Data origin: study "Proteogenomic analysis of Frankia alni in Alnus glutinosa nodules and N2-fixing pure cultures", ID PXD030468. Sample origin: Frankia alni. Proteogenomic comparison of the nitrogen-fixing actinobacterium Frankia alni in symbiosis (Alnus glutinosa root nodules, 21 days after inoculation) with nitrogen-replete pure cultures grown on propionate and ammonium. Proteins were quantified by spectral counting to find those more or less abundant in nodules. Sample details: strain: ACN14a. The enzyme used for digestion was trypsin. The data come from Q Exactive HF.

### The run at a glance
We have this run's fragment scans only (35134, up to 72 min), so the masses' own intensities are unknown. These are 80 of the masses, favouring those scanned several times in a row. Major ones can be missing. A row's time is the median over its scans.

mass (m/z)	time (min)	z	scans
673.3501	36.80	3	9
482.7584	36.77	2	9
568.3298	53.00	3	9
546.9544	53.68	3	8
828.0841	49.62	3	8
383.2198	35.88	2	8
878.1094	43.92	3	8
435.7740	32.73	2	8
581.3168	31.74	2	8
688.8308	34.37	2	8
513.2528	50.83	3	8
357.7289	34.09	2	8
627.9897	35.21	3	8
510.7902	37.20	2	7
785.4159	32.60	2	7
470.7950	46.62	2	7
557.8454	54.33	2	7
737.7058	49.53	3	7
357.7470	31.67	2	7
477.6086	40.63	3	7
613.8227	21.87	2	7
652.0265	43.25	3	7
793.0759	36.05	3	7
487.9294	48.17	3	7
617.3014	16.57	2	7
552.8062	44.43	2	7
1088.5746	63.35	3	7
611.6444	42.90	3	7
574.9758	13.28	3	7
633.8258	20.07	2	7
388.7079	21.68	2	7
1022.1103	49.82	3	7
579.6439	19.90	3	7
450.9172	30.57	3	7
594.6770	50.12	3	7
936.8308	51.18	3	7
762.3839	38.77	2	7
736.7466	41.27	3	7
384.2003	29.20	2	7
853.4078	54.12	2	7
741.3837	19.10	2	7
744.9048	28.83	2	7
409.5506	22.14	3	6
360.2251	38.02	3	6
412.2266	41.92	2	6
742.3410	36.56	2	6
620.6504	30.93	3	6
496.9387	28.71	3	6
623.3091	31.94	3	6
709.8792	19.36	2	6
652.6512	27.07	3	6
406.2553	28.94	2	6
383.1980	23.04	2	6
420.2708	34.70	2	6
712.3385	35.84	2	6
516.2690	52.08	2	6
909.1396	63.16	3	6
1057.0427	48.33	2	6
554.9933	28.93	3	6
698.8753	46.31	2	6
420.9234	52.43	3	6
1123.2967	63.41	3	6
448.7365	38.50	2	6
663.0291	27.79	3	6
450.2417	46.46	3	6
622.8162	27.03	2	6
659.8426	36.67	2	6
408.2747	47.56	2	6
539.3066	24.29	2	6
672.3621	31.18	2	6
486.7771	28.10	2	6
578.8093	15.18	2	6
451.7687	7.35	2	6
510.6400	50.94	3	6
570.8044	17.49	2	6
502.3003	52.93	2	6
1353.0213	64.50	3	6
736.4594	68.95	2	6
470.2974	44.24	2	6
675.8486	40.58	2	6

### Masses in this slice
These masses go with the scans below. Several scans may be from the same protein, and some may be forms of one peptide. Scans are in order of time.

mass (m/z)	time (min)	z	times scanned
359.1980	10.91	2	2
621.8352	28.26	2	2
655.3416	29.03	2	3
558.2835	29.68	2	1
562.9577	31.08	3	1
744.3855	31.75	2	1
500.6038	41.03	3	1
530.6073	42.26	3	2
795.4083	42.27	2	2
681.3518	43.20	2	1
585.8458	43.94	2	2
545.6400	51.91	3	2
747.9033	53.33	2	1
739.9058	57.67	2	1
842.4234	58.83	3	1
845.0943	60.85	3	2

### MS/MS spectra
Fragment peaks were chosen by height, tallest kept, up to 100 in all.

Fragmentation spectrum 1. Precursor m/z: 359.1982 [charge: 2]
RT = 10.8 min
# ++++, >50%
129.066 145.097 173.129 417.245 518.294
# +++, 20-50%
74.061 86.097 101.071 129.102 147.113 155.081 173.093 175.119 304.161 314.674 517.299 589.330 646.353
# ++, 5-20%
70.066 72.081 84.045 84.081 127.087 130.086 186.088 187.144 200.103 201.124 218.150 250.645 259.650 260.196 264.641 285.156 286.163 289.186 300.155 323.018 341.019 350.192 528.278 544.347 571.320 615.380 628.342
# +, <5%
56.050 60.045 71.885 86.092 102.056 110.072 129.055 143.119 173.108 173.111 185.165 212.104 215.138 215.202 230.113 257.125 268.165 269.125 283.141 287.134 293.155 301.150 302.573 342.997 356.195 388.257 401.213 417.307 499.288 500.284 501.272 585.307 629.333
Best hit: AGATLER (almost certain)
From: N5-carboxyaminoimidazole ribonucleotide mutase (purE, Q0RB99)
Peak identities:
mz,ion
129.066,b2
518.294,y4
417.245,y3
145.097,internal AT-CO
646.353,y6
589.330,y5
101.071,a2
314.674,y6-H2O++
86.097,imm. L/I
175.119,y1
155.081,internal AT-H2O
74.061,imm. T
304.161,y2
173.093,internal AT
200.103,b3
286.163,y5-H2O++
84.045,imm. E-H2O
628.342,y6-H2O
250.645,y4-H2O++
187.144,internal TL-CO
259.650,y4++
350.192,prec-H2O++
571.320,y5-H2O
283.141,b4-H2O
287.134,y2-NH3
215.138,internal TL
212.104,internal GAT-H2O
301.150,b4
230.113,internal GAT
102.056,imm. E
501.272,y4-NH3
500.284,y4-H2O

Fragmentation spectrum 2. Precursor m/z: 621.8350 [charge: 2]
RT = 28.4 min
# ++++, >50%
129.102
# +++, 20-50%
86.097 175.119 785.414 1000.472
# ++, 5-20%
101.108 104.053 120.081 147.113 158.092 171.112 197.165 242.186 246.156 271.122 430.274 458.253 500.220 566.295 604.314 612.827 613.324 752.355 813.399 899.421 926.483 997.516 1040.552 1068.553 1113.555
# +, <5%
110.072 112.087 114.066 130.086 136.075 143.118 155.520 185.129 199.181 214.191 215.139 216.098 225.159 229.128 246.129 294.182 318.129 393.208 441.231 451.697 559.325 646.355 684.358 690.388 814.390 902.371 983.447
Best hit: GLMRPEEIAAR (almost certain)
From: Small ribosomal subunit protein uS5 (rpsE, Q0RRQ4)
Peak identities:
mz,ion
175.119,y1
785.414,y7
86.097,imm. L/I
1068.553,b10
613.324,prec-NH3++
246.156,y2
813.399,b7
104.053,imm. M
458.253,b4
612.827,prec-H2O++
997.516,b9
430.274,y4
1040.552,a10
158.092,y1-NH3
171.112,b2
926.483,b8
143.118,a2
559.325,y5
393.208,y7++
684.358,b6
229.128,y2-NH3
112.087,imm. R-NH3
441.231,b4-NH3

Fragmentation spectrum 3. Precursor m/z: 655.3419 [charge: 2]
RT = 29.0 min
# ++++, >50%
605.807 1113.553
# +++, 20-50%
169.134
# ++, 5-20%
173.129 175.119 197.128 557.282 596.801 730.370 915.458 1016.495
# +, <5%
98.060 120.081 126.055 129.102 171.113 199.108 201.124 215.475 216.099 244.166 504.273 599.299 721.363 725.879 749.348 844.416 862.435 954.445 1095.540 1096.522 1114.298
Best hit: no peptide assigned

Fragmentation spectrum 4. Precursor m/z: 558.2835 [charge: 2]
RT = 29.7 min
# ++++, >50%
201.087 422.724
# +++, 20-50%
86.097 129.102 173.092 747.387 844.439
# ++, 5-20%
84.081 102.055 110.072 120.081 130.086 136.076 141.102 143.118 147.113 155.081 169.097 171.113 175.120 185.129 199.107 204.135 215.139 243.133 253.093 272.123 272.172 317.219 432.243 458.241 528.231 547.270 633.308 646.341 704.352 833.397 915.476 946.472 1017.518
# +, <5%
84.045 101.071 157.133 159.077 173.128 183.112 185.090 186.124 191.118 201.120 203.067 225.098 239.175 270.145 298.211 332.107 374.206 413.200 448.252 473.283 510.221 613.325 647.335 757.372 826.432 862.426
Best hit: AEAPTVDDLGK (almost certain)
From: Transcription regulator AsnC/Lrp ligand binding domain-containing protein (FRAAL5817, Q0RDL9)
Peak identities:
mz,ion
201.087,b2
422.724,y8++
844.439,y8
173.092,a2
86.097,imm. L/I
747.387,y7
129.102,y1-H2O
646.341,y6
915.476,y9
147.113,y1
272.123,b3
102.055,imm. E
547.270,y5
317.219,y3
204.135,y2
141.102,internal AP-CO
169.097,internal AP
458.241,y9++
84.081,imm. K-NH3
528.231,internal PTVDD
432.243,y4
199.107,internal PT
130.086,y1-NH3
84.045,imm. E-H2O
413.200,internal PTVD
186.124,y2-H2O
826.432,y8-H2O
270.145,internal APT
Probably mixed in: VALEAC[+57.0215]VQAR [z=2] - b2 171.113, y1 175.120, y4 473.283, y5 633.308, y6 704.352, y7 833.397, y8 946.472, y9 1017.518

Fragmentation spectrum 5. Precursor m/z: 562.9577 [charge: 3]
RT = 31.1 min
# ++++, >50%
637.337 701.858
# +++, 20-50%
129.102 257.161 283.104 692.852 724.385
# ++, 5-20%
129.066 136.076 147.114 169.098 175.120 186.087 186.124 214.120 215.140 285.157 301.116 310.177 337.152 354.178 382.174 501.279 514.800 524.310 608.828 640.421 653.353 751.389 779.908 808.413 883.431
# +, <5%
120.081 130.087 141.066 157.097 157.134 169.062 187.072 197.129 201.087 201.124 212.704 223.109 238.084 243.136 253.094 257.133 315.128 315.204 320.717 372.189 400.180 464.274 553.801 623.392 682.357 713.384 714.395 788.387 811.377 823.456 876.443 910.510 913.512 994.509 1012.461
Best hit: AGGVEGGMTTGEPLRVR (almost certain)
From: Chorismate synthase (aroC, Q0RF70)
Peak identities:
mz,ion
701.858,y13++
637.337,y12++
129.102,internal GV-CO
257.161,y2-NH3
692.852,y13-H2O++
186.087,b3
608.828,y11++
808.413,y16++
175.120,y1
779.908,y15++
129.066,b2
214.120,internal GGV
514.800,y9++
751.389,y14++
285.157,b4
640.421,y5
320.717,y5++
169.062,internal EG-H2O
464.274,y8++
157.097,internal GV
623.392,y5-NH3
187.072,internal EG
910.510,y8-NH3

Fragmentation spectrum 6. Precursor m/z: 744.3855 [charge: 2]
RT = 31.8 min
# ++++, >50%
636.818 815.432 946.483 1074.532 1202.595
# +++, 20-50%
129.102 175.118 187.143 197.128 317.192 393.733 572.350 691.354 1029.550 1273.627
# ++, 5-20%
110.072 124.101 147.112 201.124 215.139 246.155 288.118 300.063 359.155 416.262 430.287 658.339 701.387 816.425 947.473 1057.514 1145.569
Best hit: LTAGAQMNEGVVAAR (almost certain)
From: Dihydroorotase (pyrC, Q0RF78)
Peak identities:
mz,ion
815.432,y8
1074.532,y10
1202.595,y12
572.350,y6
175.118,y1
197.128,b2-H2O
1273.627,y13
317.192,y3
187.143,a2
246.155,y2
701.387,y7
215.139,b2
416.262,y4
1057.514,y10-NH3
1145.569,y11

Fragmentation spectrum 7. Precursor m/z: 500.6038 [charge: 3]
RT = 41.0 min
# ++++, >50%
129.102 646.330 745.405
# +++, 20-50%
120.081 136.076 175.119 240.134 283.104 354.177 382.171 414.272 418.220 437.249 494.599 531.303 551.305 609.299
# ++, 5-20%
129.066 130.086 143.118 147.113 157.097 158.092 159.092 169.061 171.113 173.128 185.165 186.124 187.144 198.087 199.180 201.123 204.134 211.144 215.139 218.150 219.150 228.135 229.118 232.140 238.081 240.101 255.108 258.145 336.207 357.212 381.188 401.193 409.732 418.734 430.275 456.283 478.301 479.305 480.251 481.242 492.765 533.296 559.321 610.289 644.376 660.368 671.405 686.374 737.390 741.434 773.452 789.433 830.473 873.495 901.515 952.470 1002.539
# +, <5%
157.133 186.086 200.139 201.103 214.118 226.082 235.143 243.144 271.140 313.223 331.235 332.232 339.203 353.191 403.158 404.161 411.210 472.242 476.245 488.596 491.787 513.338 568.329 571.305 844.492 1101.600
Best hit: QGGGVVEKVDIWGR (almost certain)
From: Small ribosomal subunit protein bS6 (rpsF, Q0RAR4)
Peak identities:
mz,ion
129.102,internal GV-CO
646.330,y5
745.405,y6
418.220,y3
531.303,y4
437.249,y7++
494.599,prec-H2O+++
240.134,internal EK-H2O
551.305,y9++
382.171,b5-NH3
283.104,b4-NH3
609.299,b7-H2O
175.119,y1
381.188,b5-H2O
873.495,y7
201.123,internal VE-CO
1002.539,y8
480.251,b6-H2O
159.092,imm. W
169.061,b2-NH3
232.140,y2
481.242,b6-NH3
492.765,y8-H2O++
686.374,y13++
157.097,internal GV
258.145,internal EK
737.390,b8-H2O
952.470,b10-NH3
229.118,internal VE
418.734,b9-H2O++
610.289,b7-NH3
357.212,internal VEK
401.193,y3-NH3
158.092,a2
456.283,internal VVEK
339.203,internal VEK-H2O
1101.600,y9
226.082,b3-NH3
476.245,b10-H2O++
201.103,y3-NH3++
214.118,internal GGV
186.086,b2
271.140,internal GGGV
472.242,internal EKVD

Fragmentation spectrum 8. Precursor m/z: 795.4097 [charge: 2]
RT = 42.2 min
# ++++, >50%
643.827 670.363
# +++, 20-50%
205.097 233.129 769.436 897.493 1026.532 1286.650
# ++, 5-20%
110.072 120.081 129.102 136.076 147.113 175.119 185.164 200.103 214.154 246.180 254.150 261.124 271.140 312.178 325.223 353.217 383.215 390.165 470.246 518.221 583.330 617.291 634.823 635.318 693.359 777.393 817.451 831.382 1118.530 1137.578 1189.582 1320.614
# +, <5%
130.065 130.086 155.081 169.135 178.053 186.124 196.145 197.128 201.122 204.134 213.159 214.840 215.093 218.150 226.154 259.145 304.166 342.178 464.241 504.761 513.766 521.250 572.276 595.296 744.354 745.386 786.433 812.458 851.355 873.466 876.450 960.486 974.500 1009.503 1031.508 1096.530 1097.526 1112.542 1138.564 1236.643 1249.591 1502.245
Best hit: FGVPYEQVSLSAHR (almost certain)
From: N5-carboxyaminoimidazole ribonucleotide mutase (purE, Q0RB99)
Peak identities:
mz,ion
643.827,y11++
670.363,y6
1286.650,y11
1026.532,y9
897.493,y8
233.129,internal PY-CO
769.436,y7
205.097,b2
175.119,y1
261.124,internal PY
1189.582,y10
390.165,internal PYE
470.246,y4
518.221,internal PYEQ
617.291,internal PYEQV
254.150,internal GVP
693.359,y12++
120.081,imm. F
136.076,imm. Y
635.318,y11-NH3++
383.215,y3
634.823,y11-H2O++
583.330,y5
110.072,imm. H
312.178,y2
504.761,y9-H2O++
513.766,y9++
595.296,y10++
197.128,internal VP
1009.503,y9-NH3
304.166,b3
169.135,internal VP-CO
201.122,internal SL

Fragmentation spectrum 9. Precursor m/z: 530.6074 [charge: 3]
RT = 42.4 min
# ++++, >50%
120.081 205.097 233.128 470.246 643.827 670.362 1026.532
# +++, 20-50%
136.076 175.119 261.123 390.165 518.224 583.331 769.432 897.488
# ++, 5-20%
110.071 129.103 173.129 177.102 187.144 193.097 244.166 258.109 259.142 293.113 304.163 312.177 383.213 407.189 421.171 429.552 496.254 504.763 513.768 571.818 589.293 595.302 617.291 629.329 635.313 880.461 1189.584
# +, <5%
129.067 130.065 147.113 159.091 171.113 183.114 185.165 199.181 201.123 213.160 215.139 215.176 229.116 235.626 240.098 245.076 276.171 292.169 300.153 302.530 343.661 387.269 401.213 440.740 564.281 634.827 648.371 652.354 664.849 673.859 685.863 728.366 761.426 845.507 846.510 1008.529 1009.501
Same neutral mass as scan 8, at another charge and at about the same time. Recurring here: scan 8's y6, y7, y8, y9, y9++, y10, y10++ and y11++.
Best hit: FGVPYEQVSLSAHR (almost certain)
From: N5-carboxyaminoimidazole ribonucleotide mutase (purE, Q0RB99)
Peak identities:
mz,ion
670.362,y6
205.097,b2
120.081,imm. F
233.128,internal PY-CO
643.827,y11++
470.246,y4
1026.532,y9
769.432,y7
261.123,internal PY
518.224,internal PYEQ
897.488,y8
175.119,y1
583.331,y5
136.076,imm. Y
390.165,internal PYE
1189.584,y10
617.291,internal PYEQV
304.163,b3
595.302,y10++
173.129,internal SL-CO
429.552,y11+++
383.213,y3
177.102,a2
312.177,y2
293.113,internal YE
635.313,y11-NH3++
504.763,y9-H2O++
421.171,internal YEQ
880.461,y8-NH3
513.768,y9++
258.109,internal EQ
110.071,imm. H
240.098,internal EQ-H2O
634.827,y11-H2O++
564.281,b5
235.626,y4++
1008.529,y9-H2O
652.354,y6-H2O
201.123,internal SL
1009.501,y9-NH3
276.171,a3
292.169,y5++
440.740,y8-NH3++
183.114,internal SL-H2O
401.213,b4

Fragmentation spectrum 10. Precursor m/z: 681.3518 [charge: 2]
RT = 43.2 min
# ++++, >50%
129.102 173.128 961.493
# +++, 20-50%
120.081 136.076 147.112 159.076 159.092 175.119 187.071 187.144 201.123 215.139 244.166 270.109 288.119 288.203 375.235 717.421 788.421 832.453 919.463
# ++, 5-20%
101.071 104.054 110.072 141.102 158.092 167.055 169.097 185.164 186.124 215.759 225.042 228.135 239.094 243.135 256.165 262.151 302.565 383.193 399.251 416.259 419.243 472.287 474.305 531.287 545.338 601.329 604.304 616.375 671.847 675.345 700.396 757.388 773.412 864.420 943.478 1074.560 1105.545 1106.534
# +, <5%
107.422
Best hit: GETIEDTAAVLSR (almost certain)
From: Ornithine carbamoyltransferase (argF, Q0RFB0)
Peak identities:
mz,ion
961.493,y9
175.119,y1
832.453,y8
270.109,b3-H2O
717.421,y7
288.119,b3
159.076,a2
375.235,y3
187.071,b2
262.151,y2
943.478,y9-H2O
616.375,y6
545.338,y5
383.193,b4-H2O
1074.560,y10
158.092,y1-NH3
474.305,y4
700.396,y7-NH3

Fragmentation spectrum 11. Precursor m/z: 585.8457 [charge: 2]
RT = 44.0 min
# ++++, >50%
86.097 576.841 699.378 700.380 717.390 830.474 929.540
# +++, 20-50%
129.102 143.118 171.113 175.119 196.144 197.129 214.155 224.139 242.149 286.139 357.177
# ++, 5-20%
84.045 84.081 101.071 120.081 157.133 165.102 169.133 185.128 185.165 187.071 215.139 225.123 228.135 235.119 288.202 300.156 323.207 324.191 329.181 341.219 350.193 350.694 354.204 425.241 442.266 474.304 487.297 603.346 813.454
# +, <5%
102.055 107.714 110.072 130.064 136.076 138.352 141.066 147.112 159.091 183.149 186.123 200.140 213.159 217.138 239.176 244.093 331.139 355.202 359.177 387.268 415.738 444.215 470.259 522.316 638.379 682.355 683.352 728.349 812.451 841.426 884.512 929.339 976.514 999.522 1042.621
Best hit: QLVLNESVIR (almost certain)
From: Small ribosomal subunit protein bS6 (rpsF, Q0RAR4)
Peak identities:
mz,ion
86.097,imm. L/I
576.841,prec-H2O++
830.474,y7
699.378,y6-H2O
717.390,y6
929.540,y8
214.155,a2
175.119,y1
224.139,b2-H2O
242.149,b2
603.346,y5
474.304,y4
323.207,b3-H2O
324.191,b3-NH3
341.219,b3
813.454,y7-NH3
185.165,internal LV-CO
101.071,a1
228.135,internal LN
225.123,b2-NH3
350.193,y6-H2O++
288.202,y2
84.045,imm. E-H2O
102.055,imm. E
244.093,internal NE
213.159,internal LV
1042.621,y9
812.451,y7-H2O
415.738,y7++
200.140,internal LN-CO
387.268,y3
Probably mixed in: GLDALPDGAAIR [z=2] - b2 171.113, b3 286.139, b4 357.177, b5 470.259, y5 487.297

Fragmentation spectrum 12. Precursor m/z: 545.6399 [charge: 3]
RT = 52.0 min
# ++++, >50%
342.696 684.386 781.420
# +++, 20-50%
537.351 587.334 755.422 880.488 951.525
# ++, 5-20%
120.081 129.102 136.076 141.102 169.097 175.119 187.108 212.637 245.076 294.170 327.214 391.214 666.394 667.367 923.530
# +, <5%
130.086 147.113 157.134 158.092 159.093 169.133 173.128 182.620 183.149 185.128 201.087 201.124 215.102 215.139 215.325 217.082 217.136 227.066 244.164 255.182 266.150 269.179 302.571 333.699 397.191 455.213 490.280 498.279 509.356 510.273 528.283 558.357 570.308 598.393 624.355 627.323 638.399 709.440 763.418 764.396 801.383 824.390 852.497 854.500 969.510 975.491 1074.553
Best hit: RGLPLEDVAPPAMLR (almost certain)
From: Small ribosomal subunit protein uS5 (rpsE, Q0RRQ4)
Peak identities:
mz,ion
781.420,b7
684.386,y6
342.696,y6++
587.334,y5
755.422,y7
537.351,b5
951.525,b9
880.488,b8
294.170,y5++
666.394,b6
327.214,b3
923.530,a9
175.119,y1
391.214,b7++
212.637,b4++
245.076,internal ED
169.097,internal AP
141.102,internal AP-CO
187.108,internal DV-CO
490.280,y4
333.699,b6++
455.213,internal PLED
227.066,internal ED-H2O
969.510,y9
217.082,internal ED-CO
764.396,b7-NH3
509.356,a5
638.399,a6
269.179,b5++
510.273,internal PPAML
266.150,internal APP
570.308,y5-NH3
852.497,a8
397.191,internal PPAM
215.102,internal DV
854.500,y8
158.092,y1-NH3

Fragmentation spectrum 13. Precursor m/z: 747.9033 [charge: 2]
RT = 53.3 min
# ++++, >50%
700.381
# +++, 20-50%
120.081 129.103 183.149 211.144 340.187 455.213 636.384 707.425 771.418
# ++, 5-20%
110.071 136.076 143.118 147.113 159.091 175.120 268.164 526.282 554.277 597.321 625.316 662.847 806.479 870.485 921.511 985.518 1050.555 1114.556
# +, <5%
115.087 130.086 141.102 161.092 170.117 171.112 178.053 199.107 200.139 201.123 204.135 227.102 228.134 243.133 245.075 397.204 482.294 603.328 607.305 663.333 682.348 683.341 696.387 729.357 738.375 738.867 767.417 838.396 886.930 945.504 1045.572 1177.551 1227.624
Best hit: GLPLEDVAPPAM[+15.9949]LR (almost certain)
From: Small ribosomal subunit protein uS5 (rpsE, Q0RRQ4)
Peak identities:
mz,ion
700.381,y6
771.418,y7
455.213,internal PLED
636.384,y6-CH4SO
340.187,internal PLE
1114.556,y10
985.518,y9
870.485,y8
175.120,y1
554.277,internal PLEDV
625.316,b6
268.164,b3
662.847,y12++
921.511,y9-CH4SO
1050.555,y10-CH4SO
143.118,a2
597.321,a6
683.341,y6-NH3
1227.624,y11
607.305,b6-H2O
603.328,y5
171.112,b2

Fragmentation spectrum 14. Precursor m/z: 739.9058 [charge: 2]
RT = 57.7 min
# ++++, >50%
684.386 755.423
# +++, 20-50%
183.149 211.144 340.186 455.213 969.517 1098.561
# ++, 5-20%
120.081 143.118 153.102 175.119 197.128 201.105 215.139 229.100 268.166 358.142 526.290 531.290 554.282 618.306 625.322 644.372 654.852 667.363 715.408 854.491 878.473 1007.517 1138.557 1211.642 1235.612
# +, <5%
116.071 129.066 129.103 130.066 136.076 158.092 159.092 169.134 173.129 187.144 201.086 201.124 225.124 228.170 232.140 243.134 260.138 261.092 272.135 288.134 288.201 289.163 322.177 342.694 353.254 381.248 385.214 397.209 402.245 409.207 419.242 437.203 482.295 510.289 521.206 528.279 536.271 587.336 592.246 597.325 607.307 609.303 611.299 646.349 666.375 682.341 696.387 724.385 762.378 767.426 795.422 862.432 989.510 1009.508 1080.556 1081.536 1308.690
Relative to scan 13, the neutral mass is about 15.99 Da lighter. Shared peaks include that scan's b3, b6 and y1. Shifted by that mass: that scan's y5 to 587.336, y6 to 684.386, y7 to 755.423, y8 to 854.491, y9 to 969.517.
Best hit: GLPLEDVAPPAMLR (almost certain)
From: Small ribosomal subunit protein uS5 (rpsE, Q0RRQ4)
Peak identities:
mz,ion
684.386,y6
755.423,y7
455.213,internal PLED
1098.561,y10
183.149,internal LP-CO
969.517,y9
340.186,internal PLE
211.144,internal LP
854.491,y8
215.139,internal LE-CO
654.852,y12++
175.119,y1
625.322,b6
268.166,b3
554.282,internal PLEDV
153.102,b2-H2O
1211.642,y11
667.363,y6-NH3
143.118,a2
597.325,y11-H2O++
767.426,a8
322.177,internal PLE-H2O
1308.690,y12
243.134,internal LE
482.295,a5
1080.556,y10-H2O
696.387,a7
587.336,y5
607.307,b6-H2O
724.385,b7
353.254,a4
510.289,b5
288.201,y2
795.422,b8
419.242,y3
1081.536,y10-NH3
225.124,internal LE-H2O
158.092,y1-NH3
381.248,b4

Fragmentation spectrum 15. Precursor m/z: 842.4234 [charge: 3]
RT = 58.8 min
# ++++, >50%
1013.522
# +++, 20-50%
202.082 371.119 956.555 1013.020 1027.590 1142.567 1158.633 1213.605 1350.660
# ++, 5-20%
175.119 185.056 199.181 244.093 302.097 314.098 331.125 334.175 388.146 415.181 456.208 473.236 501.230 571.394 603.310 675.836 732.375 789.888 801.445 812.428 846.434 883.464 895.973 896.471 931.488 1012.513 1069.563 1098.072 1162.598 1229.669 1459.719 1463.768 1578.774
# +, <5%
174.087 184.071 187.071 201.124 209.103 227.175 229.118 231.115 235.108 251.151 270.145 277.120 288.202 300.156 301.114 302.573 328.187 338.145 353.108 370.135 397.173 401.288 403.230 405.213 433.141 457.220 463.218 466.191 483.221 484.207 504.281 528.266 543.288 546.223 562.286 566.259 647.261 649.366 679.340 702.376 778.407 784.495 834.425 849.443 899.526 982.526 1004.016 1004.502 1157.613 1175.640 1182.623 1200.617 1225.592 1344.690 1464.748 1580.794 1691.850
Best hit: SNEGIYAVIDLHAEPDVVAELDR (almost certain)
From: Small ribosomal subunit protein bS6 (rpsF, Q0RAR4)
Peak identities:
mz,ion
1013.522,y9
1013.020,y18++
1213.605,y11
202.082,b2
1350.660,y12
371.119,b4-NH3
1142.567,y10
931.488,y17++
388.146,b4
1098.072,y20++
175.119,y1
896.471,y16++ M+1
846.434,y15++
675.836,y12++
895.973,y16++
185.056,b2-NH3
732.375,y13++
331.125,b3
801.445,y7
473.236,a5
789.888,y14++
1162.598,y21++
1578.774,y14
334.175,internal GIY
314.098,b3-NH3
501.230,b5
1069.563,y19++
244.093,internal NE
603.310,y5
484.207,b5-NH3
702.376,y6
403.230,y3
229.118,internal ID
370.135,b4-H2O
405.213,internal GIYA
235.108,internal YA
301.114,internal NEG
1691.850,y15
300.156,internal EGI
201.124,internal ID-CO
483.221,b5-H2O
647.261,b6-NH3
251.151,internal LH
187.071,internal EG
328.187,internal VID
209.103,internal HA
338.145,internal HAE
1004.502,y18-NH3++
1004.016,y18-H2O++
463.218,internal EGIY
174.087,a2
184.071,b2-H2O

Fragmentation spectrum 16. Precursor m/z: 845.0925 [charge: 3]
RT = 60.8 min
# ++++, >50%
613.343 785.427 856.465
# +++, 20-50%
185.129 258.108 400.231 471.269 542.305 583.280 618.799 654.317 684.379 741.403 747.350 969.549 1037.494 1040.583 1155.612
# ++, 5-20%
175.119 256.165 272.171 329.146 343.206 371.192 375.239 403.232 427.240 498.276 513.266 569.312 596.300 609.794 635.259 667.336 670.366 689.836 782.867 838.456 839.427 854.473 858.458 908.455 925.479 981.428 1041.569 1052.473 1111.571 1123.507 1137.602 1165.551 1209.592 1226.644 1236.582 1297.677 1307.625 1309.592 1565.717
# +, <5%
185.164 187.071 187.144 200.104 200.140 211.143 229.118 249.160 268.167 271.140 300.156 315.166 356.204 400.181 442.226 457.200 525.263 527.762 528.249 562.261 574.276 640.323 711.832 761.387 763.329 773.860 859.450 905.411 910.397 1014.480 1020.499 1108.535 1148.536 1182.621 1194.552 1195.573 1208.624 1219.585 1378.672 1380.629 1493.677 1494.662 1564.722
Best hit: LAAFKDDFEQAAADALATAAAAGARP (almost certain)
From: N5-carboxyaminoimidazole ribonucleotide mutase (purE, Q0RB99)
Peak identities:
mz,ion
856.465,y10
785.427,y9
613.343,y7
684.379,y8
618.799,b11++
969.549,y11
542.305,y6
747.350,b14++
471.269,y5
400.231,y4
185.129,b2
583.280,b10++
654.317,b12++
1155.612,y13
258.108,internal EQ
1037.494,b9
1040.583,y12
1165.551,b10
256.165,b3
1226.644,y14
329.146,internal EQA
782.867,b15++
272.171,y2
908.455,b8
1236.582,b11
838.456,y10-H2O
1307.625,b12
689.836,b13++
839.427,prec-NH3+++
343.206,y3
403.232,b4
1565.717,b15 M+1
375.239,a4
371.192,internal ADAL
609.794,b11-H2O++
1297.677,y15
1137.602,y13-H2O
761.387,b7
400.181,internal EQAA
187.071,internal AD
1564.722,b15
1493.677,b14
574.276,b10-H2O++
271.140,internal QAA
1378.672,b13
315.166,b6-NH3++
356.204,internal AGAR
773.860,b15-H2O++
300.156,internal DAL
1148.536,b10-NH3
200.104,internal QA

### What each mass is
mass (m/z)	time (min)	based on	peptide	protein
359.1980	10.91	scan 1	AGATLER	purE
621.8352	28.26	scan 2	GLMRPEEIAAR	rpsE
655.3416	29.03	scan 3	no label	-
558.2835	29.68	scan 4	AEAPTVDDLGK	Transcription regulator AsnC/Lrp ligand binding domain-containing protein (Q0RDL9)
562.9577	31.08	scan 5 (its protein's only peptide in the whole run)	AGGVEGGMTTGEPLRVR	aroC (rests on one peptide)
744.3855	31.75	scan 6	LTAGAQMNEGVVAAR	pyrC
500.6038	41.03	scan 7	QGGGVVEKVDIWGR	rpsF
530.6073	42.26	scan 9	FGVPYEQVSLSAHR	purE
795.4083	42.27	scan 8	FGVPYEQVSLSAHR	purE
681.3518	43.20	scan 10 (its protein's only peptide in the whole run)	GETIEDTAAVLSR	argF (rests on one peptide)
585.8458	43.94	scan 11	QLVLNESVIR	rpsF
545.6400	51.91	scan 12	RGLPLEDVAPPAMLR	rpsE
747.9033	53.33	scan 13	GLPLEDVAPPAM[+15.9949]LR	rpsE
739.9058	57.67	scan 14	GLPLEDVAPPAMLR	rpsE
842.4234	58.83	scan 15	SNEGIYAVIDLHAEPDVVAELDR	rpsF
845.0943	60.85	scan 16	LAAFKDDFEQAAADALATAAAAGARP	purE

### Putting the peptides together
- Scans 1, 8, 9 and 16: 3 peptides of N5-carboxyaminoimidazole ribonucleotide mutase (purE, Q0RB99). These scans cover residues 17-37 and 137-162 of its 162 residues.
- Scans 2, 12, 13 and 14: 3 peptides of Small ribosomal subunit protein uS5 (rpsE, Q0RRQ4). These scans cover residues 169-194 of its 202 residues.
- Scans 7, 11 and 15: 3 peptides of Small ribosomal subunit protein bS6 (rpsF, Q0RAR4). These scans cover residues 25-38 and 48-80 of its 100 residues.